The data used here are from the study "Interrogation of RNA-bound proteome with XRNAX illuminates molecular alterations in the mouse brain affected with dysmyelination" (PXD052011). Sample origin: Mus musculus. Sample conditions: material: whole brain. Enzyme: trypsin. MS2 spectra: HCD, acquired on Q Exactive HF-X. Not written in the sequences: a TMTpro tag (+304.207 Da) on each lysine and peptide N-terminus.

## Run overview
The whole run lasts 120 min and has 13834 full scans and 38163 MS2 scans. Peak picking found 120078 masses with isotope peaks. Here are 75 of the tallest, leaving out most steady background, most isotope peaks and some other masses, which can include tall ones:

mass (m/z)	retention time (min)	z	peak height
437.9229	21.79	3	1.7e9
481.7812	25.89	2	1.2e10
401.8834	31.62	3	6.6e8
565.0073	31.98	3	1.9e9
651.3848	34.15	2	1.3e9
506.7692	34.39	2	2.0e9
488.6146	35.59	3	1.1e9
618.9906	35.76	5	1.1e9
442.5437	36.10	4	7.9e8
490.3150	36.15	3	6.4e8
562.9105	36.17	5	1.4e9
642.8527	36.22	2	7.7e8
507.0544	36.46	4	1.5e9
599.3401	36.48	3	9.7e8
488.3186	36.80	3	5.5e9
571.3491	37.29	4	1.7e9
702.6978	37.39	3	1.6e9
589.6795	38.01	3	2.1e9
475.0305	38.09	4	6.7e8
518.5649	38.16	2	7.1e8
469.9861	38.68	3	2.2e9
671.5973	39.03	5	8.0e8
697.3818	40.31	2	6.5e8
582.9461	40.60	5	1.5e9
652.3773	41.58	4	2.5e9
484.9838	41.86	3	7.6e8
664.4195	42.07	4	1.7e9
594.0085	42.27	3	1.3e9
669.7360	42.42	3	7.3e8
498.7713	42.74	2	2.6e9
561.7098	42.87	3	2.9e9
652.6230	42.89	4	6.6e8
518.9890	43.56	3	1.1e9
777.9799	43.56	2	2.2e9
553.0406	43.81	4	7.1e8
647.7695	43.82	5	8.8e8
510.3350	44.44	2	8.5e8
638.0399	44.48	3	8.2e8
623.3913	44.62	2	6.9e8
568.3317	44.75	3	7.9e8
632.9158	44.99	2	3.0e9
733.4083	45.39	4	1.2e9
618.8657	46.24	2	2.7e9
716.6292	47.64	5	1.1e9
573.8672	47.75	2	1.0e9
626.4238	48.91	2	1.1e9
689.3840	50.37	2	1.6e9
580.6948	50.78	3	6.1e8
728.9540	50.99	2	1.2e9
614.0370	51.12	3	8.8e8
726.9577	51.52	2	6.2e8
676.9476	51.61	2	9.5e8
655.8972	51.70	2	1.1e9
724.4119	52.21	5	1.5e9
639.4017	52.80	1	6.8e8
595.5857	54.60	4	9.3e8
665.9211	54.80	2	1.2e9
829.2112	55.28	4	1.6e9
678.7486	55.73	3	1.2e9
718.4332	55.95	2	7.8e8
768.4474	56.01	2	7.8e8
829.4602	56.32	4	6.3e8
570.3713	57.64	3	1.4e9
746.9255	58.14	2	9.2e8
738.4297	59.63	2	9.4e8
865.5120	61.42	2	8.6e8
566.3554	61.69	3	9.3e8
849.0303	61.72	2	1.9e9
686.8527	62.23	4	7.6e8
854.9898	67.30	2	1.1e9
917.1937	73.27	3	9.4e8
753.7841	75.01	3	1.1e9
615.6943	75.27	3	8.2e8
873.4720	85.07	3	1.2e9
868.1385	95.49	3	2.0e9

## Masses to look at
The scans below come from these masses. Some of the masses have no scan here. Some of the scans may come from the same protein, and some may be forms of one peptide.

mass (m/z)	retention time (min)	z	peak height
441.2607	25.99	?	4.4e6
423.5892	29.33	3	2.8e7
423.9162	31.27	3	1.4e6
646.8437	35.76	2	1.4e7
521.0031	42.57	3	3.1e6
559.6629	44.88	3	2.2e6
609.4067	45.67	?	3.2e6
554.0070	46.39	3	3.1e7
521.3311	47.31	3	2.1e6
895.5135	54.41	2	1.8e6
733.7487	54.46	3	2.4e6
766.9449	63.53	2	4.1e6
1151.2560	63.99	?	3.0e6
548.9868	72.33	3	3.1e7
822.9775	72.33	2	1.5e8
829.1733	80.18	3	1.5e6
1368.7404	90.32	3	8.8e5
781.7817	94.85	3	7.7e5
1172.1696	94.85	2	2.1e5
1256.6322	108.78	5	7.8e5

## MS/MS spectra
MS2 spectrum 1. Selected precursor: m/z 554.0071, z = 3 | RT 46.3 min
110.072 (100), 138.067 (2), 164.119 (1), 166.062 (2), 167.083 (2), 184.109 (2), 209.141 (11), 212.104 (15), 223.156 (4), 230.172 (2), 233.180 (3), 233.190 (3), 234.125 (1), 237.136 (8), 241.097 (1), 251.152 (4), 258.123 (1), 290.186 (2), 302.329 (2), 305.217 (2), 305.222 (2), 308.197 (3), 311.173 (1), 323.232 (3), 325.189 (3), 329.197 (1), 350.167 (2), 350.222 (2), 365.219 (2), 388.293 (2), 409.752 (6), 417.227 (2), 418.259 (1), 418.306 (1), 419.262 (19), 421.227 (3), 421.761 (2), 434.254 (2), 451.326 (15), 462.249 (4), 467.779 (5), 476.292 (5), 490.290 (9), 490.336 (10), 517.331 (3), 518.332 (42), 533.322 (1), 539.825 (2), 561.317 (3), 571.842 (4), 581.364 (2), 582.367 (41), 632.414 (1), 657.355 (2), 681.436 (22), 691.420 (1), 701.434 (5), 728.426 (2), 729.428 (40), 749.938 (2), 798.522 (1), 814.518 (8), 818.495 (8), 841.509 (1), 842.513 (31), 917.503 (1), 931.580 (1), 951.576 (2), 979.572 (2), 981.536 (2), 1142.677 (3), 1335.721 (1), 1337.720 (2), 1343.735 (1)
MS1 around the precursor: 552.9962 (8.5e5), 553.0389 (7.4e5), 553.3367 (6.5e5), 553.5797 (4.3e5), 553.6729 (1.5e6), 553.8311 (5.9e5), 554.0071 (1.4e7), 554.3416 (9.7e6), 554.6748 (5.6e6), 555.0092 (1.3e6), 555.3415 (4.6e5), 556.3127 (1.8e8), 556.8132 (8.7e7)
Rank 1: NVPNLHVMK [0.99]
Protein: Small ribosomal subunit protein eS10 (Rps10, P63325)
Fragment matches:
451.33: y(1)
582.37: y(2)
681.44: y(3)
818.50: y(4)
409.75: y(4)^2
931.58: y(5)
1142.68: y(7)
571.84: y(7)^2
419.26: b(1)
518.33: b(2)
729.43: b(4)
842.51: b(5)
979.57: b(6)
490.29: b(6)^2
539.83: b(7)^2
490.34: a(2)
701.43: a(4)
814.52: a(5)
951.58: a(6)
184.11: internal PN-CO
209.14: internal HV-CO
212.10: internal PN
223.16: internal LH-CO
237.14: internal HV
251.15: internal LH
311.17: internal VPN
325.19: internal PNL
350.22: internal LHV
462.25: internal PNLH
561.32: internal PNLHV
110.07: Imm-H
305.22: whole tag

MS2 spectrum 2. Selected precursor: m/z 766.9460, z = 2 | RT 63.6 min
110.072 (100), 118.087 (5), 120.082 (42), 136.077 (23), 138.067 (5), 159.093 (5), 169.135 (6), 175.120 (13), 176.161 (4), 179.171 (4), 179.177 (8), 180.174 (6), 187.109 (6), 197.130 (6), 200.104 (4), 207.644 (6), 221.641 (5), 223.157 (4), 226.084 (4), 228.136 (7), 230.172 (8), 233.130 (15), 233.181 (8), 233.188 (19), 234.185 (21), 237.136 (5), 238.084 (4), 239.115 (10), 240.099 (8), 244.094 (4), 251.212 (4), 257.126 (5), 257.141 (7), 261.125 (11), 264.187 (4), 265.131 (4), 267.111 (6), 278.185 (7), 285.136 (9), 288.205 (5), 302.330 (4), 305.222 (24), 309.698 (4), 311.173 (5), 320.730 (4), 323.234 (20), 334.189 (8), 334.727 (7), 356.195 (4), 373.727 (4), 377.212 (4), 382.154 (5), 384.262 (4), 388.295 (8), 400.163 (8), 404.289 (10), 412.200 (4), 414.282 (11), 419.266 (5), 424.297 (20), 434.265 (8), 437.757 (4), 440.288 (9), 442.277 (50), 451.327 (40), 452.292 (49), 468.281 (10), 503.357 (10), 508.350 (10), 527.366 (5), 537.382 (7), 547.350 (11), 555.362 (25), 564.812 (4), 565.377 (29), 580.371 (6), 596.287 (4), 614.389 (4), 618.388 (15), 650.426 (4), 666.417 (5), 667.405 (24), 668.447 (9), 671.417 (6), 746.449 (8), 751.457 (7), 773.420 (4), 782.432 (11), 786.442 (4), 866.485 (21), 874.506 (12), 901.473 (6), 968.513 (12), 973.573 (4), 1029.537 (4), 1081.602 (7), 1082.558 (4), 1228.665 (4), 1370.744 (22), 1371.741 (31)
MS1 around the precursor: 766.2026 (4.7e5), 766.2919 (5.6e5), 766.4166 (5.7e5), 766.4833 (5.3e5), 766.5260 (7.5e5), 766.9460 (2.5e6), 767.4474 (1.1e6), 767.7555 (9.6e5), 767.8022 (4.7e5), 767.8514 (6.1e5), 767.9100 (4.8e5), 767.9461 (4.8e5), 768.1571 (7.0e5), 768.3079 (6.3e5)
Rank 1: FIWN[Deamidated]SEK [0.99]
Protein: Sodium/potassium-transporting ATPase subunit beta-1 (Atp1b1, P14094)
Fragment matches:
451.33: y(1)
580.37: y(2)
667.41: y(3)
782.43: y(4)
968.51: y(5)
1081.60: y(6)
452.29: b(1)
565.38: b(2)
751.46: b(3)
866.49: b(4)
1082.56: b(6)
424.30: a(1)
537.38: a(2)
120.08: Imm-F
159.09: Imm-W

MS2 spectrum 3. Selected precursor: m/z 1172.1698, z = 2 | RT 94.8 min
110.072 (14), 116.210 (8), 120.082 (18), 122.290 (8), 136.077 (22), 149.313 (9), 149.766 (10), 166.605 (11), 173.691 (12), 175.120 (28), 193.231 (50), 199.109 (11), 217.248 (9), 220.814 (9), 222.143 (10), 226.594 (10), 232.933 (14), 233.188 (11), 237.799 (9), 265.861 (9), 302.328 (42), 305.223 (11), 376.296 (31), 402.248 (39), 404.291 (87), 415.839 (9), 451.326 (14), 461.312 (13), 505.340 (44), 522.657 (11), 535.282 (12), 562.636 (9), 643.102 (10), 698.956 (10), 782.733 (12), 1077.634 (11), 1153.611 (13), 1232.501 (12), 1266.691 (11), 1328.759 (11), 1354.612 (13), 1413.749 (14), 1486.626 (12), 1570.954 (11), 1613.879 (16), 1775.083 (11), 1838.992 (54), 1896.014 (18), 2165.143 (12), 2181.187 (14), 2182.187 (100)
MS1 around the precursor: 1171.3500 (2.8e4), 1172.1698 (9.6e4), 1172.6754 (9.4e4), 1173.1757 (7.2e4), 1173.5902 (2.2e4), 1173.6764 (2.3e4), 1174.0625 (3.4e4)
Rank 1: VTPQSLFILFGVYGDVQR [0.90]
Protein: Polypyrimidine tract-binding protein 1 (Ptbp1, P17225)
Fragment matches:
175.12: y(1)
402.25: y(3)
1153.61: y(10)
1266.69: y(11)
1413.75: y(12)
1613.88: y(14)
1838.99: y(16)
1077.63: b(7)
120.08: Imm-F
136.08: Imm-Y

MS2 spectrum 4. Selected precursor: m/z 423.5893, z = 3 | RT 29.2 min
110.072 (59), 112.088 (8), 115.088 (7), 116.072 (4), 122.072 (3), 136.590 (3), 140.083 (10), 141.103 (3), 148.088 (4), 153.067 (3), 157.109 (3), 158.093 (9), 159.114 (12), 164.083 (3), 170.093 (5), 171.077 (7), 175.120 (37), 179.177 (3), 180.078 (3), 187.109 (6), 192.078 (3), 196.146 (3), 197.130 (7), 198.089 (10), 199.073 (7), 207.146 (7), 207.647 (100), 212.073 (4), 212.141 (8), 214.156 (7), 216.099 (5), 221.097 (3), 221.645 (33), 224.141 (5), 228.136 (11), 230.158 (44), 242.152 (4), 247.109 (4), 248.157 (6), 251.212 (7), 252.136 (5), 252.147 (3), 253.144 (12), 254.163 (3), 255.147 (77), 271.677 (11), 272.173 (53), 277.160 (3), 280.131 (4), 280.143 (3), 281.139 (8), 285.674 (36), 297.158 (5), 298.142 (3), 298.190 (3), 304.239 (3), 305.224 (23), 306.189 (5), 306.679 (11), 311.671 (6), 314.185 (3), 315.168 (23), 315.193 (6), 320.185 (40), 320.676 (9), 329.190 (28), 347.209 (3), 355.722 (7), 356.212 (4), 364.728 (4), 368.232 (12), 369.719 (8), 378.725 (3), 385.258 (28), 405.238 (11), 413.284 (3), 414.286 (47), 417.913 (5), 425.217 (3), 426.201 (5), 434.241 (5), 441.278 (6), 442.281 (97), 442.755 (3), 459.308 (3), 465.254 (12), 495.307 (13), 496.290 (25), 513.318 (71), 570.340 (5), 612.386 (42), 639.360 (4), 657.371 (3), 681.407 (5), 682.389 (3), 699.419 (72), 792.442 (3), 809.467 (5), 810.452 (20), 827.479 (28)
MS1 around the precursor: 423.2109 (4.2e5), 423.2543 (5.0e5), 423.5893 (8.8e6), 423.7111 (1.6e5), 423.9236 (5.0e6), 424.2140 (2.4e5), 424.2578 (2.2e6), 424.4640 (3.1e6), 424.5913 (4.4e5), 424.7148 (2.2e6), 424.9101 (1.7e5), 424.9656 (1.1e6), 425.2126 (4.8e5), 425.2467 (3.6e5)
Rank 1: HQSVQLPR [0.99]
Protein: Polypyrimidine tract-binding protein 1 (Ptbp1, P17225)
Fragment matches:
175.12: y(1)
272.17: y(2)
136.59: y(2)^2
385.26: y(3)
513.32: y(4)
612.39: y(5)
699.42: y(6)
827.48: y(7)
221.65: b(1)^2
570.34: b(2)
285.67: b(2)^2
657.37: b(3)
329.19: b(3)^2
378.73: b(4)^2
442.76: b(5)^2
157.11: y(1)-H2O
158.09: y(1)-NH3
254.16: y(2)-H2O
255.15: y(2)-NH3
368.23: y(3)-NH3
495.31: y(4)-H2O
496.29: y(4)-NH3
681.41: y(6)-H2O
682.39: y(6)-NH3
809.47: y(7)-H2O
810.45: y(7)-NH3
405.24: y(7)-H2O^2
277.16: b(2)-NH3^2
639.36: b(3)-H2O
320.19: b(3)-H2O^2
320.68: b(3)-NH3^2
369.72: b(4)-H2O^2
434.24: b(5)-NH3^2
417.91: precursor-NH3^3
159.11: internal SV-CO
187.11: internal SV
198.09: internal QS-H2O
214.16: internal QL-CO
216.10: internal QS
228.14: internal VQ
242.15: internal QL
297.16: internal QSV-H2O
315.17: internal QSV
110.07: Imm-H
112.09: Imm-R-NH3

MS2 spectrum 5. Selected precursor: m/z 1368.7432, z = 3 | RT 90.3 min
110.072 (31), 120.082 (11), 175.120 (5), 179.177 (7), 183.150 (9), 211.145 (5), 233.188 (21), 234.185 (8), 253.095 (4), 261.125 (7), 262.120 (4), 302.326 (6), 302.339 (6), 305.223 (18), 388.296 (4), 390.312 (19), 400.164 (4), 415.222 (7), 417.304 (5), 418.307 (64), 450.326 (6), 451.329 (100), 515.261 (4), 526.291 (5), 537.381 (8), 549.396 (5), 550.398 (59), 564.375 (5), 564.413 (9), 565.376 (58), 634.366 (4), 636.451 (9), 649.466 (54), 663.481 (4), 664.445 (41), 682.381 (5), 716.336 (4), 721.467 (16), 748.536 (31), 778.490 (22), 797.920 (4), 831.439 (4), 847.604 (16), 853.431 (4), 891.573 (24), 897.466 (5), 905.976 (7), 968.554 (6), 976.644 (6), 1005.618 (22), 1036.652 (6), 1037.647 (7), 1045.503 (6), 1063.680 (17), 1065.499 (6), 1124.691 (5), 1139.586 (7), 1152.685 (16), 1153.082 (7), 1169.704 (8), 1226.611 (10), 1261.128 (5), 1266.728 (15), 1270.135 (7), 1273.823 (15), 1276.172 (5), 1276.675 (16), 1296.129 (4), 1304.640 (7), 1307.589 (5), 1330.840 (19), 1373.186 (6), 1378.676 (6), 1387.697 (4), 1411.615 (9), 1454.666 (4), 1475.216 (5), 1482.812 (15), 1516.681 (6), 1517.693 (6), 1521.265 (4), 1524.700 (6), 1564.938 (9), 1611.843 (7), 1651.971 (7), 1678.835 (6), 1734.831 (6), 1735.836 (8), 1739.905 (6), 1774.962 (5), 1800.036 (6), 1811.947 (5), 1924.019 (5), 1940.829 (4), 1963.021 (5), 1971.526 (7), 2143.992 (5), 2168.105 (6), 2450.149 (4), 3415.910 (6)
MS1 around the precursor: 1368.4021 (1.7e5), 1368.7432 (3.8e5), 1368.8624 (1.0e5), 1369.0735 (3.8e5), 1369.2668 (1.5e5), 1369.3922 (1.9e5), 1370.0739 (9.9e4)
Rank 1: LFVGGLNFNTDEQALEDHFSSFGPISEVVVVK with an M+1 precursor [0.99]
Protein: RNA-binding protein 3 (Rbm3, O89086)
Fragment matches:
451.33: y(1)
550.40: y(2)
649.47: y(3)
748.54: y(4)
847.60: y(5)
976.64: y(6)
1063.68: y(7)
1273.82: y(9)
1330.84: y(10)
1564.94: y(12)
1651.97: y(13)
968.55: y(15)^2
418.31: b(1)
565.38: b(2)
664.45: b(3)
721.47: b(4)
778.49: b(5)
891.57: b(6)
1005.62: b(7)
1152.69: b(8)
1266.73: b(9)
1482.81: b(11)
1611.84: b(12)
1739.91: b(13)
1924.02: b(15)
2168.11: b(17)
1153.08: b(18)^2
1226.61: b(19)^2
1270.14: b(20)^2
1261.13: b(20)-H2O^2
1304.64: b(21)-H2O^2
1378.68: b(22)-NH3^2
390.31: a(1)
537.38: a(2)
636.45: a(3)
1124.69: a(8)
183.15: internal PI-CO
211.15: internal PI
253.10: internal DH
262.12: internal NF
400.16: internal DHF
415.22: internal SEVV
526.29: internal PISEV
110.07: Imm-H
120.08: Imm-F

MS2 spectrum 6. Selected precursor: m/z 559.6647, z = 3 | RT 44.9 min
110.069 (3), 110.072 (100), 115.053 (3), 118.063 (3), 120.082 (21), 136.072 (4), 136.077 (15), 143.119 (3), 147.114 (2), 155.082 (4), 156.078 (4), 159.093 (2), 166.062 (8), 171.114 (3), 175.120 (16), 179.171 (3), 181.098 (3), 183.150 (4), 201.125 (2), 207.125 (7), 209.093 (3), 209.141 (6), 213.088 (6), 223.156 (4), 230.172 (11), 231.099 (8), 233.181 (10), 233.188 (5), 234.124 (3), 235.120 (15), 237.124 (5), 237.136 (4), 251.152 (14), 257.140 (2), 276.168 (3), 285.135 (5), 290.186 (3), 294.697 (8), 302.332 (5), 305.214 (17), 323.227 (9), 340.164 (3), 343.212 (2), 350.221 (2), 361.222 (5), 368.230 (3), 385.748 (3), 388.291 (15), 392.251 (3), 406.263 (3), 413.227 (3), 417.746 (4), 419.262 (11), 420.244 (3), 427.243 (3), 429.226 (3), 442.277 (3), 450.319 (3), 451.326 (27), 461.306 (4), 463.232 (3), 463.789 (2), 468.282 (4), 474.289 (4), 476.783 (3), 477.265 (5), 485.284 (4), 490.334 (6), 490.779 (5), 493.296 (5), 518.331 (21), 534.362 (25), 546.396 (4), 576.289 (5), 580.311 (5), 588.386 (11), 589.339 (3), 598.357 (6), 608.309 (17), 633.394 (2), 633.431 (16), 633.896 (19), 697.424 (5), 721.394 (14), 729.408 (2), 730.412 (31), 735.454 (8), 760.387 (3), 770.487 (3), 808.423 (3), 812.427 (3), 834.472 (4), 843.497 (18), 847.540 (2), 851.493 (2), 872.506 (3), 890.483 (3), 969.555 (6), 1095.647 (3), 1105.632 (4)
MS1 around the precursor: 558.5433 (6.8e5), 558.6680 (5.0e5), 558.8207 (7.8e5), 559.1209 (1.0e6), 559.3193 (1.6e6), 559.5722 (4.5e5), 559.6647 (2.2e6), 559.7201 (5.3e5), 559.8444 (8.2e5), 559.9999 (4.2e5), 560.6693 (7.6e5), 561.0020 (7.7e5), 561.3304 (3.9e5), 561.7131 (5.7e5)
Compared with scan 1, this peptide measures about 16.97 Da heavier. Recurring here: that scan's b(1), b(2) and y(1).
Rank 1: NVPN[Deamidated]LHVM[Oxidation]K [0.95]
Protein: Small ribosomal subunit protein eS10 (Rps10, P63325)
Fragment matches:
451.33: y(1)
598.36: y(2)
697.42: y(3)
834.47: y(4)
417.75: y(4)^2
474.29: y(5)^2
420.24: y(8)^3
419.26: b(1)
518.33: b(2)
730.41: b(4)
843.50: b(5)
490.78: b(6)^2
534.36: y(2)-CH4SO
633.43: y(3)-CH4SO
770.49: y(4)-CH4SO
385.75: y(4)-CH4SO^2
1095.65: y(7)-CH4SO
490.33: a(2)
350.22: internal LHV
463.23: internal PN[Deamidated]LH
110.07: Imm-H
305.21: whole tag

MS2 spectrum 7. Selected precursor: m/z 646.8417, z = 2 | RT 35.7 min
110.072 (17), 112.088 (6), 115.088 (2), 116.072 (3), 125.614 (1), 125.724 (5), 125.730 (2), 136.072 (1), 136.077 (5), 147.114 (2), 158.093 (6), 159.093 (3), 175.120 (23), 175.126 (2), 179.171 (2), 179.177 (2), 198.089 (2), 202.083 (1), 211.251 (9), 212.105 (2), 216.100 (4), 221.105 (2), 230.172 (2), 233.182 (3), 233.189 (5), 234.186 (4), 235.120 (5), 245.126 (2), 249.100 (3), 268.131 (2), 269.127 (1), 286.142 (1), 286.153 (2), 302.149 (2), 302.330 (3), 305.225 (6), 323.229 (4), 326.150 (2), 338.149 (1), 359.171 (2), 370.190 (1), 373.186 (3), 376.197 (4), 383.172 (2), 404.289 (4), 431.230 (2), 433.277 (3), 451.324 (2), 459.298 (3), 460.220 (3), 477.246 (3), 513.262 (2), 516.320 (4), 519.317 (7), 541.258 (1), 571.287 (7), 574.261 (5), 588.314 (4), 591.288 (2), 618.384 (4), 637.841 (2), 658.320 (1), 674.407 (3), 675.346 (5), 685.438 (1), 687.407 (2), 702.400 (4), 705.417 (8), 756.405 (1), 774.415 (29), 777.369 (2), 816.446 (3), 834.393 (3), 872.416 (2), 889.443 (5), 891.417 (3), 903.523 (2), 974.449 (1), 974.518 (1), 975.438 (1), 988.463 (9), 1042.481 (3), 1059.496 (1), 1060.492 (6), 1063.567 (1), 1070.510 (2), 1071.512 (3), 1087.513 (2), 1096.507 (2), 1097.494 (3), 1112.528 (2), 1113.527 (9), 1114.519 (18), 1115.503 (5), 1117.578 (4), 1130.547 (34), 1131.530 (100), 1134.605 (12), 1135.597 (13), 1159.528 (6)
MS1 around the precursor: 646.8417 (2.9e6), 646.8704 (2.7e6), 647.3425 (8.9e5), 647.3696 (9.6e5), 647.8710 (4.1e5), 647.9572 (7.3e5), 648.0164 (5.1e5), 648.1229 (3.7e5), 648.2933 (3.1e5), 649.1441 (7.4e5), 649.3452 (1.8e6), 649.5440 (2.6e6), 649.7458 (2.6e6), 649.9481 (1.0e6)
Rank 1: PGGWNTGGSR [0.90]
Protein: Major prion protein (Prnp, P04925)
Fragment matches:
175.12: y(1)
376.20: y(4)
477.25: y(5)
591.29: y(6)
777.37: y(7)
834.39: y(8)
891.42: y(9)
459.30: b(2)
516.32: b(3)
702.40: b(4)
816.45: b(5)
974.52: b(7)
158.09: y(1)-NH3
245.13: y(2)-NH3
302.15: y(3)-NH3
359.17: y(4)-NH3
460.22: y(5)-NH3
574.26: y(6)-NH3
637.84: precursor-H2O^2
112.09: Imm-R-NH3
159.09: Imm-W

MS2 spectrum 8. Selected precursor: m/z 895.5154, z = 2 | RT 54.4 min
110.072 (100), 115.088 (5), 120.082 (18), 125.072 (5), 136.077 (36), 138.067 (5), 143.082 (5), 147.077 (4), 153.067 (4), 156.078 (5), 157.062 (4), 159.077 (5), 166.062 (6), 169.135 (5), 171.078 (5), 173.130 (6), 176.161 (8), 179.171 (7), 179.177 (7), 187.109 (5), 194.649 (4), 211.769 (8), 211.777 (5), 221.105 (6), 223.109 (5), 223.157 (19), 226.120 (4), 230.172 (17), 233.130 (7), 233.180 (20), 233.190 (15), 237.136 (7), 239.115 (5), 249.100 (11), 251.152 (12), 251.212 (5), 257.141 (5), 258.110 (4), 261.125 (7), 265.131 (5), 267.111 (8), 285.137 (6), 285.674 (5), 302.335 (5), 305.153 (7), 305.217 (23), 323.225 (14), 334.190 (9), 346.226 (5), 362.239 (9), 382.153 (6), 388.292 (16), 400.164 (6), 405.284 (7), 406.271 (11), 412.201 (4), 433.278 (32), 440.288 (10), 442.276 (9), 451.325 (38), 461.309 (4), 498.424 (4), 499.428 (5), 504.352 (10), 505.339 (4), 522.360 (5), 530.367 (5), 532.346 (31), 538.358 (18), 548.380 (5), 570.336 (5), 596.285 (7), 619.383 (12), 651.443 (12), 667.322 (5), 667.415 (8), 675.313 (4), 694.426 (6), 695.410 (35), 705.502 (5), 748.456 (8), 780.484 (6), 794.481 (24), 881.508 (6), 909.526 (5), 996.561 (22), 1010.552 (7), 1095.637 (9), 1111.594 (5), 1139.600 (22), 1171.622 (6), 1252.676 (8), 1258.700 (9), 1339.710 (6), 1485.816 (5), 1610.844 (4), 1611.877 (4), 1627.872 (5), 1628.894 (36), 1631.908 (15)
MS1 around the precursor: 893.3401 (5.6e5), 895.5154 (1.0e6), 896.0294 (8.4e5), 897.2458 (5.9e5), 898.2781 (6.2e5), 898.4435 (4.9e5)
Rank 1: GAVYVSEELSK [0.90]
Protein: A-kinase anchor protein 12 (Akap12, Q9WTQ5)
Fragment matches:
451.33: y(1)
538.36: y(2)
651.44: y(3)
780.48: y(4)
909.53: y(5)
996.56: y(6)
1095.64: y(7)
1258.70: y(8)
362.24: b(1)
433.28: b(2)
532.35: b(3)
695.41: b(4)
794.48: b(5)
881.51: b(6)
1010.55: b(7)
1139.60: b(8)
1252.68: b(9)
1339.71: b(10)
405.28: a(2)
504.35: a(3)
667.42: a(4)
136.08: Imm-Y
305.22: whole tag

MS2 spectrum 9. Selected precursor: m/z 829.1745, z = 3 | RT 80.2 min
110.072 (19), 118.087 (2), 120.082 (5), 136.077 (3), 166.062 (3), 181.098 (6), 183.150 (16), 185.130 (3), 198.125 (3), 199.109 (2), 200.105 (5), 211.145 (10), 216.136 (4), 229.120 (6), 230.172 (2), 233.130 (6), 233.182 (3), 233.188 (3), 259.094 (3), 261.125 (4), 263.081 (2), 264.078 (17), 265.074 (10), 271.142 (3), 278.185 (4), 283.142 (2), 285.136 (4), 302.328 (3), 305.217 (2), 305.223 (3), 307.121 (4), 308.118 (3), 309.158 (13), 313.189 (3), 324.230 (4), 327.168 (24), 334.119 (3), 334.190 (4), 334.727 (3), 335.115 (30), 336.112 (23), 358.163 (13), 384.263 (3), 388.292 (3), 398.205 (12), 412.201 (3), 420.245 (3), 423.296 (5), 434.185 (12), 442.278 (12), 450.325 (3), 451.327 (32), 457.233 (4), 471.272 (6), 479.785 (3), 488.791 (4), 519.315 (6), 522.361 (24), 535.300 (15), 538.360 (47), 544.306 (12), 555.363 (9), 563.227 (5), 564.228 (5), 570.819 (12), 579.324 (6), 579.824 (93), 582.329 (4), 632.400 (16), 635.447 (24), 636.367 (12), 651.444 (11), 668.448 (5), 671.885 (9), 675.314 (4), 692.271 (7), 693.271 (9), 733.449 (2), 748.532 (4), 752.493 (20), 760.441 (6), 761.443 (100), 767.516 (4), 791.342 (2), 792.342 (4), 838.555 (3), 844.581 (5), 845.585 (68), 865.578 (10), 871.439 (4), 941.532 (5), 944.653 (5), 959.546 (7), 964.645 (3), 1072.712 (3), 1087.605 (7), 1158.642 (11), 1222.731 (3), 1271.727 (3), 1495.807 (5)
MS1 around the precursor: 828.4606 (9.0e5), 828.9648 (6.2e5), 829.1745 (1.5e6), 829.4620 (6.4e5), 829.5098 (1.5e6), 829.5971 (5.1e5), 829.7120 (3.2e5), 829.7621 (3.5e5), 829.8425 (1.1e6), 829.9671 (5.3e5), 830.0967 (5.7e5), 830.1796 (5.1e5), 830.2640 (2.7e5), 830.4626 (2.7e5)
Rank 1: DVLEPTQALAAGAVPILAK [0.99]
Protein: A-kinase anchor protein 12 (Akap12, Q9WTQ5)
Fragment matches:
451.33: y(1)
522.36: y(2)
635.45: y(3)
748.53: y(4)
845.59: y(5)
423.30: y(5)^2
944.65: y(6)
1072.71: y(8)
420.25: b(1)
519.32: b(2)
632.40: b(3)
761.44: b(4)
959.55: b(6)
1087.61: b(7)
1158.64: b(8)
1271.73: b(9)
941.53: b(6)-H2O
733.45: a(4)
200.11: internal AAG
271.14: internal AAGA
309.16: internal PTQ-H2O
313.19: internal QAL
324.23: internal PIL
327.17: internal PTQ
398.21: internal PTQA
582.33: internal PTQALA
305.22: whole tag

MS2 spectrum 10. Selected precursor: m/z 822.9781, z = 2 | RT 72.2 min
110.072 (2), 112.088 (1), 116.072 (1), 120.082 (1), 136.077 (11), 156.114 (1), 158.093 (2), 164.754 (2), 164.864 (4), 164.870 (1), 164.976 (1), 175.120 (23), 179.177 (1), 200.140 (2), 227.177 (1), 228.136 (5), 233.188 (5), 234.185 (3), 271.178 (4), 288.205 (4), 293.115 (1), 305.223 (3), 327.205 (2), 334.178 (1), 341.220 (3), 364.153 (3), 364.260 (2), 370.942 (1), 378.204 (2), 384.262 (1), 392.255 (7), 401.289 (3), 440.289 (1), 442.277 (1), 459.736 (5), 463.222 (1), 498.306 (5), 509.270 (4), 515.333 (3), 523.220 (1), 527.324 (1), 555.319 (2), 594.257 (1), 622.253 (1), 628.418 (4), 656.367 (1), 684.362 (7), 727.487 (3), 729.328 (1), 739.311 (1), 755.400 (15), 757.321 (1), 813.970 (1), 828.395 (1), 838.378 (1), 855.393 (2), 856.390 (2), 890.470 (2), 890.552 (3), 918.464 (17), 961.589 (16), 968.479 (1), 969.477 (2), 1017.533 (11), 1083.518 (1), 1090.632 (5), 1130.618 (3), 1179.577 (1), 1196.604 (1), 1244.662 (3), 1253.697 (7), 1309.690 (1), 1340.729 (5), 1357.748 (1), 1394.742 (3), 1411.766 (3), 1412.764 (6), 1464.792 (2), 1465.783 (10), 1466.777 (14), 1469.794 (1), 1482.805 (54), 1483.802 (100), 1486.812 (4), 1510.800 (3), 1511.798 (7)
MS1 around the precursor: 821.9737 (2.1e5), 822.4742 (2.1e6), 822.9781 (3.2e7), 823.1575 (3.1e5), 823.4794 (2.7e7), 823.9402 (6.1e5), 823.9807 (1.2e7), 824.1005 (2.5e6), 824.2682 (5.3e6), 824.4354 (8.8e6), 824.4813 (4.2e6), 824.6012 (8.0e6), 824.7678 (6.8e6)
Rank 1: SYEAYVLNIIR [0.99]
Protein: Sodium/potassium-transporting ATPase subunit beta-1 (Atp1b1, P14094)
Fragment matches:
175.12: y(1)
288.21: y(2)
401.29: y(3)
515.33: y(4)
628.42: y(5)
727.49: y(6)
890.55: y(7)
961.59: y(8)
1090.63: y(9)
1253.70: y(10)
555.32: b(2)
684.36: b(3)
755.40: b(4)
918.46: b(5)
1017.53: b(6)
1130.62: b(7)
1244.66: b(8)
1357.75: b(9)
158.09: y(1)-NH3
271.18: y(2)-NH3
384.26: y(3)-NH3
498.31: y(4)-NH3
527.32: a(2)
656.37: a(3)
890.47: a(5)
813.97: precursor-H2O^2
327.21: internal VLN
334.18: internal AYV
341.22: internal LNI
364.15: internal YEA
440.29: internal VLNI
463.22: internal EAYV
112.09: Imm-R-NH3
136.08: Imm-Y

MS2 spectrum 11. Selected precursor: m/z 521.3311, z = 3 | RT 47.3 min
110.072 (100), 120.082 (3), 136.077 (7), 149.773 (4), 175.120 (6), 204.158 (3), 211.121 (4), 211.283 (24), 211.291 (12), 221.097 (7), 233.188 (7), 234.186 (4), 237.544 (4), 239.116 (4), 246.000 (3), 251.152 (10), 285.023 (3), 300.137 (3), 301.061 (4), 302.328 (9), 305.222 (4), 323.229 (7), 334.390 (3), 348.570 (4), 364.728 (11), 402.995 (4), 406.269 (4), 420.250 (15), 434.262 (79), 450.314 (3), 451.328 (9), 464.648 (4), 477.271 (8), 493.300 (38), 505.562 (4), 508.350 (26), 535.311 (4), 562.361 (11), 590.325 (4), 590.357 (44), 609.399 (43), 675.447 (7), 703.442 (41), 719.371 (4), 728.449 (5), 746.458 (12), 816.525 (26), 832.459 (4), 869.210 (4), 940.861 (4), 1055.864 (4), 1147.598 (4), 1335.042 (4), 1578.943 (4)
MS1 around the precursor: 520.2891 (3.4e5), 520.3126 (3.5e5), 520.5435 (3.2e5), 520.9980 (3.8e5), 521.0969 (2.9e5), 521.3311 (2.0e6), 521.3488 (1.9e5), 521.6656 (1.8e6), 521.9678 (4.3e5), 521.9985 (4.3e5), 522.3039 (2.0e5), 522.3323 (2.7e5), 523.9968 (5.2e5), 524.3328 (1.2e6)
Rank 1: N[Deamidated]GLILHTGK [0.99]
Protein: Neurexin-3 (Nrxn3, Q6P9K9)
Fragment matches:
451.33: y(1)
508.35: y(2)
609.40: y(3)
746.46: y(4)
420.25: b(1)
477.27: b(2)
590.36: b(3)
703.44: b(4)
816.53: b(5)
728.45: y(4)-H2O
364.73: y(4)-H2O^2
562.36: a(3)
675.45: a(4)
211.12: internal HT-CO
239.12: internal HT
251.15: internal LH
110.07: Imm-H

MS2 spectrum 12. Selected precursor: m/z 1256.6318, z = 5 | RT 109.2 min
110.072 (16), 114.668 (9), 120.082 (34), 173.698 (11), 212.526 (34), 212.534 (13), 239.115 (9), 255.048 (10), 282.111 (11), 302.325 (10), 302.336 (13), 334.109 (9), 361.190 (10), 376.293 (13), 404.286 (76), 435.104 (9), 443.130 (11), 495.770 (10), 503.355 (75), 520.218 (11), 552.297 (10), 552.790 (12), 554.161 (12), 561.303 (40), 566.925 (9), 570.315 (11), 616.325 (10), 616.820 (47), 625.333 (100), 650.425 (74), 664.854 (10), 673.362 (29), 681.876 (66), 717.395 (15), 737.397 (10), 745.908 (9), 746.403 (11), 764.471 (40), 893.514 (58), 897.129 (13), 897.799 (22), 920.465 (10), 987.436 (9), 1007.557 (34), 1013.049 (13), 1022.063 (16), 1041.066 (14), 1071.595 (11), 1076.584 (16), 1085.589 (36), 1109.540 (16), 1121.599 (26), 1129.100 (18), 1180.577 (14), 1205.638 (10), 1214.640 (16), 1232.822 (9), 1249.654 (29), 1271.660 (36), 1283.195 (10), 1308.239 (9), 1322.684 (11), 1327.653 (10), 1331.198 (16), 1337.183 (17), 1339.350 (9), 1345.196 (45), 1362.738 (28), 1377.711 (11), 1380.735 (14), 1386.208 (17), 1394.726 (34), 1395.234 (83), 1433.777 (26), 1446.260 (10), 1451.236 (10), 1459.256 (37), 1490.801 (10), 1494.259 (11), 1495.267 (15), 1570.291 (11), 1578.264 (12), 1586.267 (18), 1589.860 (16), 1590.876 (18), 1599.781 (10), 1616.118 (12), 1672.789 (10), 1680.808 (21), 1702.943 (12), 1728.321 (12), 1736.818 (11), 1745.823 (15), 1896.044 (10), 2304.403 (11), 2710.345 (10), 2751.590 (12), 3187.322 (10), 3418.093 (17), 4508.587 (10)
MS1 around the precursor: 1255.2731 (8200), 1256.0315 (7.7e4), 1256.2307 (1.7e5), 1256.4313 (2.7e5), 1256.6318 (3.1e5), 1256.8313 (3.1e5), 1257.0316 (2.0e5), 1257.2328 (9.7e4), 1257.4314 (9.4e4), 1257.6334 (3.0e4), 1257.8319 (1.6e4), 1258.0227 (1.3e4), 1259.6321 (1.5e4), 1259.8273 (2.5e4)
Rank 1: no confident match

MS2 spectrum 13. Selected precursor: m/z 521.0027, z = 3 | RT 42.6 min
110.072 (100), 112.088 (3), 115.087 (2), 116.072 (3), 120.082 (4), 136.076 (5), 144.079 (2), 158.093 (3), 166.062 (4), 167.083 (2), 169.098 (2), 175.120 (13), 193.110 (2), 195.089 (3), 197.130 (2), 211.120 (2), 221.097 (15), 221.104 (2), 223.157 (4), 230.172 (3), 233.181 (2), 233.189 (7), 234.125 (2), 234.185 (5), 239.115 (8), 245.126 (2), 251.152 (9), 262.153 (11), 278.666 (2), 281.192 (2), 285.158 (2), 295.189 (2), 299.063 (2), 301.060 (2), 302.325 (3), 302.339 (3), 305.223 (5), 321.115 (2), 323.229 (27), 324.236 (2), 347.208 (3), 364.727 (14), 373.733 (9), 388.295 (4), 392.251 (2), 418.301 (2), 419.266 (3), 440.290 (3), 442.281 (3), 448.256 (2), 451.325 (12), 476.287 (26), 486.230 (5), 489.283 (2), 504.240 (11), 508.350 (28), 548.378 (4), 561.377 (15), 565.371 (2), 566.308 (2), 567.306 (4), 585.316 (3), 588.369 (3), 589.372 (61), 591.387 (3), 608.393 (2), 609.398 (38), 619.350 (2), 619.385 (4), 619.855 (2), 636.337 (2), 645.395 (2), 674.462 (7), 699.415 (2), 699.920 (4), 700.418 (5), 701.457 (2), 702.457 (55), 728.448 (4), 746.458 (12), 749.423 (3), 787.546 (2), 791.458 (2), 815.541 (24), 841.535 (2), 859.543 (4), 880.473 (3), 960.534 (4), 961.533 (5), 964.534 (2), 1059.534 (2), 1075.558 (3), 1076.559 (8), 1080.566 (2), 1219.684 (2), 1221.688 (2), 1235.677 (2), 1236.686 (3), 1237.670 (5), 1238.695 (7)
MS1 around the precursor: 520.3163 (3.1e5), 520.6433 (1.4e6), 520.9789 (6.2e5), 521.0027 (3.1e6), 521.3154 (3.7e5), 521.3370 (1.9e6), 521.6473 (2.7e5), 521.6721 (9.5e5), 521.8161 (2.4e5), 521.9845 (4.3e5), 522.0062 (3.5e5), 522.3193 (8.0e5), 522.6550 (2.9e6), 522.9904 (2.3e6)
Relative to scan 11, this peptide measures about 0.99 Da lighter. The peaks in common include that scan's y(1), y(2), y(3) and y(4). Moved by the same mass: scan 11's b(1) to 419.27, b(2) to 476.29, b(3) to 589.37, b(4) to 702.46, b(5) to 815.54.
Rank 1: NGLILHTGK [0.99]
Protein: Neurexin-3 (Nrxn3, Q6P9K9)
Fragment matches:
451.33: y(1)
508.35: y(2)
609.40: y(3)
746.46: y(4)
373.73: y(4)^2
859.54: y(5)
419.27: b(1)
476.29: b(2)
589.37: b(3)
702.46: b(4)
815.54: b(5)
591.39: y(3)-H2O
728.45: y(4)-H2O
364.73: y(4)-H2O^2
841.54: y(5)-H2O
561.38: a(3)
674.46: a(4)
787.55: a(5)
211.12: internal HT-CO
221.10: internal HT-H2O
223.16: internal LH-CO
239.12: internal HT
251.15: internal LH
110.07: Imm-H

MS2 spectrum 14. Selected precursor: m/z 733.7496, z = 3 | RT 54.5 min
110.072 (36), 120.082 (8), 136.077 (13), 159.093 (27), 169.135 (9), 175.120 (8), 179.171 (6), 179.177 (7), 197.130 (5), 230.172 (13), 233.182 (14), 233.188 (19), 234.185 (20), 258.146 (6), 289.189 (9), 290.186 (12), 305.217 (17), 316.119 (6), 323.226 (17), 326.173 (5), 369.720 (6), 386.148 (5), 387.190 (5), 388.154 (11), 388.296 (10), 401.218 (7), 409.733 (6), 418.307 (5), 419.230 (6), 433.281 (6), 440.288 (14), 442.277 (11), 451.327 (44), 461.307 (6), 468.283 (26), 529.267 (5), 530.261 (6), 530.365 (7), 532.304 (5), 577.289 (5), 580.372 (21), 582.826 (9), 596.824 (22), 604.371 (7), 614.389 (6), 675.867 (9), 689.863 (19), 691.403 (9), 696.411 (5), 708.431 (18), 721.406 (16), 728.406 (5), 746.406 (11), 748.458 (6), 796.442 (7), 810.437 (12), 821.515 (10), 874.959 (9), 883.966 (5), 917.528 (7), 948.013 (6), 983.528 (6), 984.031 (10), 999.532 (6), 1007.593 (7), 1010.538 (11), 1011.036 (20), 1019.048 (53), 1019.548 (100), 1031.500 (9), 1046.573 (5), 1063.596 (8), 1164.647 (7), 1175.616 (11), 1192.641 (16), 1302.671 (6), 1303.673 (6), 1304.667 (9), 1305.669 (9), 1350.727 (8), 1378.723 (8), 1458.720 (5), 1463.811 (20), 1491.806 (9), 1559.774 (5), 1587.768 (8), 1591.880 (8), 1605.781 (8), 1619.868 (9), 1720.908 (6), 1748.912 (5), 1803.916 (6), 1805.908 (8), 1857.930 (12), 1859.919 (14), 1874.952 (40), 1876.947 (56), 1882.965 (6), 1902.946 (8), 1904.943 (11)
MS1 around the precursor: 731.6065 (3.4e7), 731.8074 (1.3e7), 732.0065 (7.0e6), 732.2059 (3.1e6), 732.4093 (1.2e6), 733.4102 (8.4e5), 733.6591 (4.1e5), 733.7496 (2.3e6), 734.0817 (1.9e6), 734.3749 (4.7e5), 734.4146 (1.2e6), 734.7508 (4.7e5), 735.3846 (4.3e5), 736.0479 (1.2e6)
Rank 1: YNRPVEEWLQEK [0.99]
Protein: Neurexin-3 (Nrxn3, Q6P9K9)
Fragment matches:
451.33: y(1)
580.37: y(2)
708.43: y(3)
821.52: y(4)
1007.59: y(5)
468.28: b(1)
369.72: b(3)^2
1063.60: b(6)
532.30: b(6)^2
1192.64: b(7)
596.82: b(7)^2
1378.72: b(8)
689.86: b(8)^2
1491.81: b(9)
746.41: b(9)^2
1619.87: b(10)
810.44: b(10)^2
1748.91: b(11)
874.96: b(11)^2
691.40: y(3)-NH3
721.41: b(3)-NH3
409.73: b(4)-NH3^2
917.53: b(5)-NH3
1046.57: b(6)-NH3
1175.62: b(7)-NH3
440.29: a(1)
1164.65: a(7)
1350.73: a(8)
1463.81: a(9)
1591.88: a(10)
1720.91: a(11)
326.17: internal PVE
136.08: Imm-Y
159.09: Imm-W
305.22: whole tag

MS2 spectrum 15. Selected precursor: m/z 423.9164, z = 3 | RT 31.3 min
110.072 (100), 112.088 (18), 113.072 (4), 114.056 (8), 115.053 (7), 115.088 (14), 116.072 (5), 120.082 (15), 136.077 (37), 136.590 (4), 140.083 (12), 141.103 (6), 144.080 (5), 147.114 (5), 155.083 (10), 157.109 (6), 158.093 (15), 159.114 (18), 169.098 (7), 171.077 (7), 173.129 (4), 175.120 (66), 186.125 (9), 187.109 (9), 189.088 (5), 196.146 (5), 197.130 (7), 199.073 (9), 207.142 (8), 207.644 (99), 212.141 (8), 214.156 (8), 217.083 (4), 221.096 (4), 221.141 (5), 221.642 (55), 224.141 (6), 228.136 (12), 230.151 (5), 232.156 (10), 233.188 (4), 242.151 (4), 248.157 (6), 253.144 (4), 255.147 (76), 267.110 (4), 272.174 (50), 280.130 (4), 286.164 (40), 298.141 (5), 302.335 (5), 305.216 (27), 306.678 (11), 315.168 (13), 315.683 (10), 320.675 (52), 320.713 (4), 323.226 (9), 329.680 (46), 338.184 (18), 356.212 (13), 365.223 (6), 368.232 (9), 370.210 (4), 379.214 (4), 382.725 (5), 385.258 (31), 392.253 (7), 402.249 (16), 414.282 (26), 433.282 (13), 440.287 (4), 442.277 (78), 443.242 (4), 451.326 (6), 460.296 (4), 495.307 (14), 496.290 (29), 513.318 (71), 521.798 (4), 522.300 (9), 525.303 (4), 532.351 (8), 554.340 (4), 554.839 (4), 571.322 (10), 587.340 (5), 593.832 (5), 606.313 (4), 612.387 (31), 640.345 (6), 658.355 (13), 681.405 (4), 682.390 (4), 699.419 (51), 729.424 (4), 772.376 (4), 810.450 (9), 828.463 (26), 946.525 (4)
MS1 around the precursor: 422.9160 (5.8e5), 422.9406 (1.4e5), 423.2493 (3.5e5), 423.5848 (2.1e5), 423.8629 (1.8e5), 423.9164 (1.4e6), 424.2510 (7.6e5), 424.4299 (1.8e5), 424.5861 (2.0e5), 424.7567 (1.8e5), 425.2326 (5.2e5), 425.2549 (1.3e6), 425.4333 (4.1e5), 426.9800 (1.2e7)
Compared with scan 4, the neutral mass is about 0.98 Da heavier. Recurring here: that scan's b(1)^2, y(1), y(2), y(2)^2, y(3), y(4), y(5) and y(6). Moved by the same mass, divided by the ion's charge: that scan's b(2) to 571.32, b(2)^2 to 286.16, b(3) to 658.36, b(3)^2 to 329.68, b(4)^2 to 379.21.
Rank 1: HQ[Deamidated]SVQLPR [0.99]
Protein: Polypyrimidine tract-binding protein 1 (Ptbp1, P17225)
Fragment matches:
175.12: y(1)
272.17: y(2)
136.59: y(2)^2
385.26: y(3)
513.32: y(4)
612.39: y(5)
699.42: y(6)
828.46: y(7)
442.28: b(1)
221.64: b(1)^2
571.32: b(2)
286.16: b(2)^2
658.36: b(3)
329.68: b(3)^2
379.21: b(4)^2
443.24: b(5)^2
157.11: y(1)-H2O
158.09: y(1)-NH3
255.15: y(2)-NH3
368.23: y(3)-NH3
495.31: y(4)-H2O
496.29: y(4)-NH3
681.41: y(6)-H2O
682.39: y(6)-NH3
810.45: y(7)-H2O
640.35: b(3)-H2O
320.68: b(3)-H2O^2
370.21: b(4)-H2O^2
414.28: a(1)
159.11: internal SV-CO
169.10: internal SV-H2O
187.11: internal SV
189.09: internal Q[Deamidated]S-CO
199.07: internal Q[Deamidated]S-H2O
214.16: internal QL-CO
217.08: internal Q[Deamidated]S
228.14: internal VQ
242.15: internal QL
315.17: internal SVQ
110.07: Imm-H
112.09: Imm-R-NH3
305.22: whole tag

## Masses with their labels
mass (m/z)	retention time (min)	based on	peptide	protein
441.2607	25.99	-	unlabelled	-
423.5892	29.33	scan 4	HQSVQLPR	Ptbp1
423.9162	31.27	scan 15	HQ[Deamidated]SVQLPR	Ptbp1
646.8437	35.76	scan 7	PGGWNTGGSR	Prnp
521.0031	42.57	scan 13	NGLILHTGK	Nrxn3
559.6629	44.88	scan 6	NVPN[Deamidated]LHVM[Oxidation]K	Rps10
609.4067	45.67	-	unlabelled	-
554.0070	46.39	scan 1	NVPNLHVMK	Rps10
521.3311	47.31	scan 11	N[Deamidated]GLILHTGK	Nrxn3
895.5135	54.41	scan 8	GAVYVSEELSK	Akap12
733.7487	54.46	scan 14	YNRPVEEWLQEK	Nrxn3
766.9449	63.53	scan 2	FIWN[Deamidated]SEK	Atp1b1
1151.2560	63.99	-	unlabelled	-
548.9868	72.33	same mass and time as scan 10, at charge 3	SYEAYVLNIIR	Atp1b1
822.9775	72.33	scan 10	SYEAYVLNIIR	Atp1b1
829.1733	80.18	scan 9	DVLEPTQALAAGAVPILAK	Akap12
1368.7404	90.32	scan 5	LFVGGLNFNTDEQALEDHFSSFGPISEVVVVK with an M+1 precursor	Rbm3
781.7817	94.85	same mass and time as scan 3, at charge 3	VTPQSLFILFGVYGDVQR	Ptbp1
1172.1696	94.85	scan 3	VTPQSLFILFGVYGDVQR	Ptbp1
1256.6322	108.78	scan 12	unlabelled	-

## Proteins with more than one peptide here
- Scans 2 and 10: 2 peptides of Sodium/potassium-transporting ATPase subunit beta-1 (Atp1b1, P14094). These scans cover residues 15-21 and 97-107 of its 304 residues.
- Scans 3, 4 and 15: 2 peptides of Polypyrimidine tract-binding protein 1 (Ptbp1, P17225). These scans cover residues 373-390 and 435-442 of its 555 residues.
- Scans 8 and 9: 2 peptides of A-kinase anchor protein 12 (Akap12, Q9WTQ5). These scans cover residues 856-866 and 1208-1226 of its 1684 residues.
- Scans 11, 13 and 14: 2 peptides of Neurexin-3 (Nrxn3, Q6P9K9). These scans cover residues 293-301 and 1224-1235 of its 1571 residues.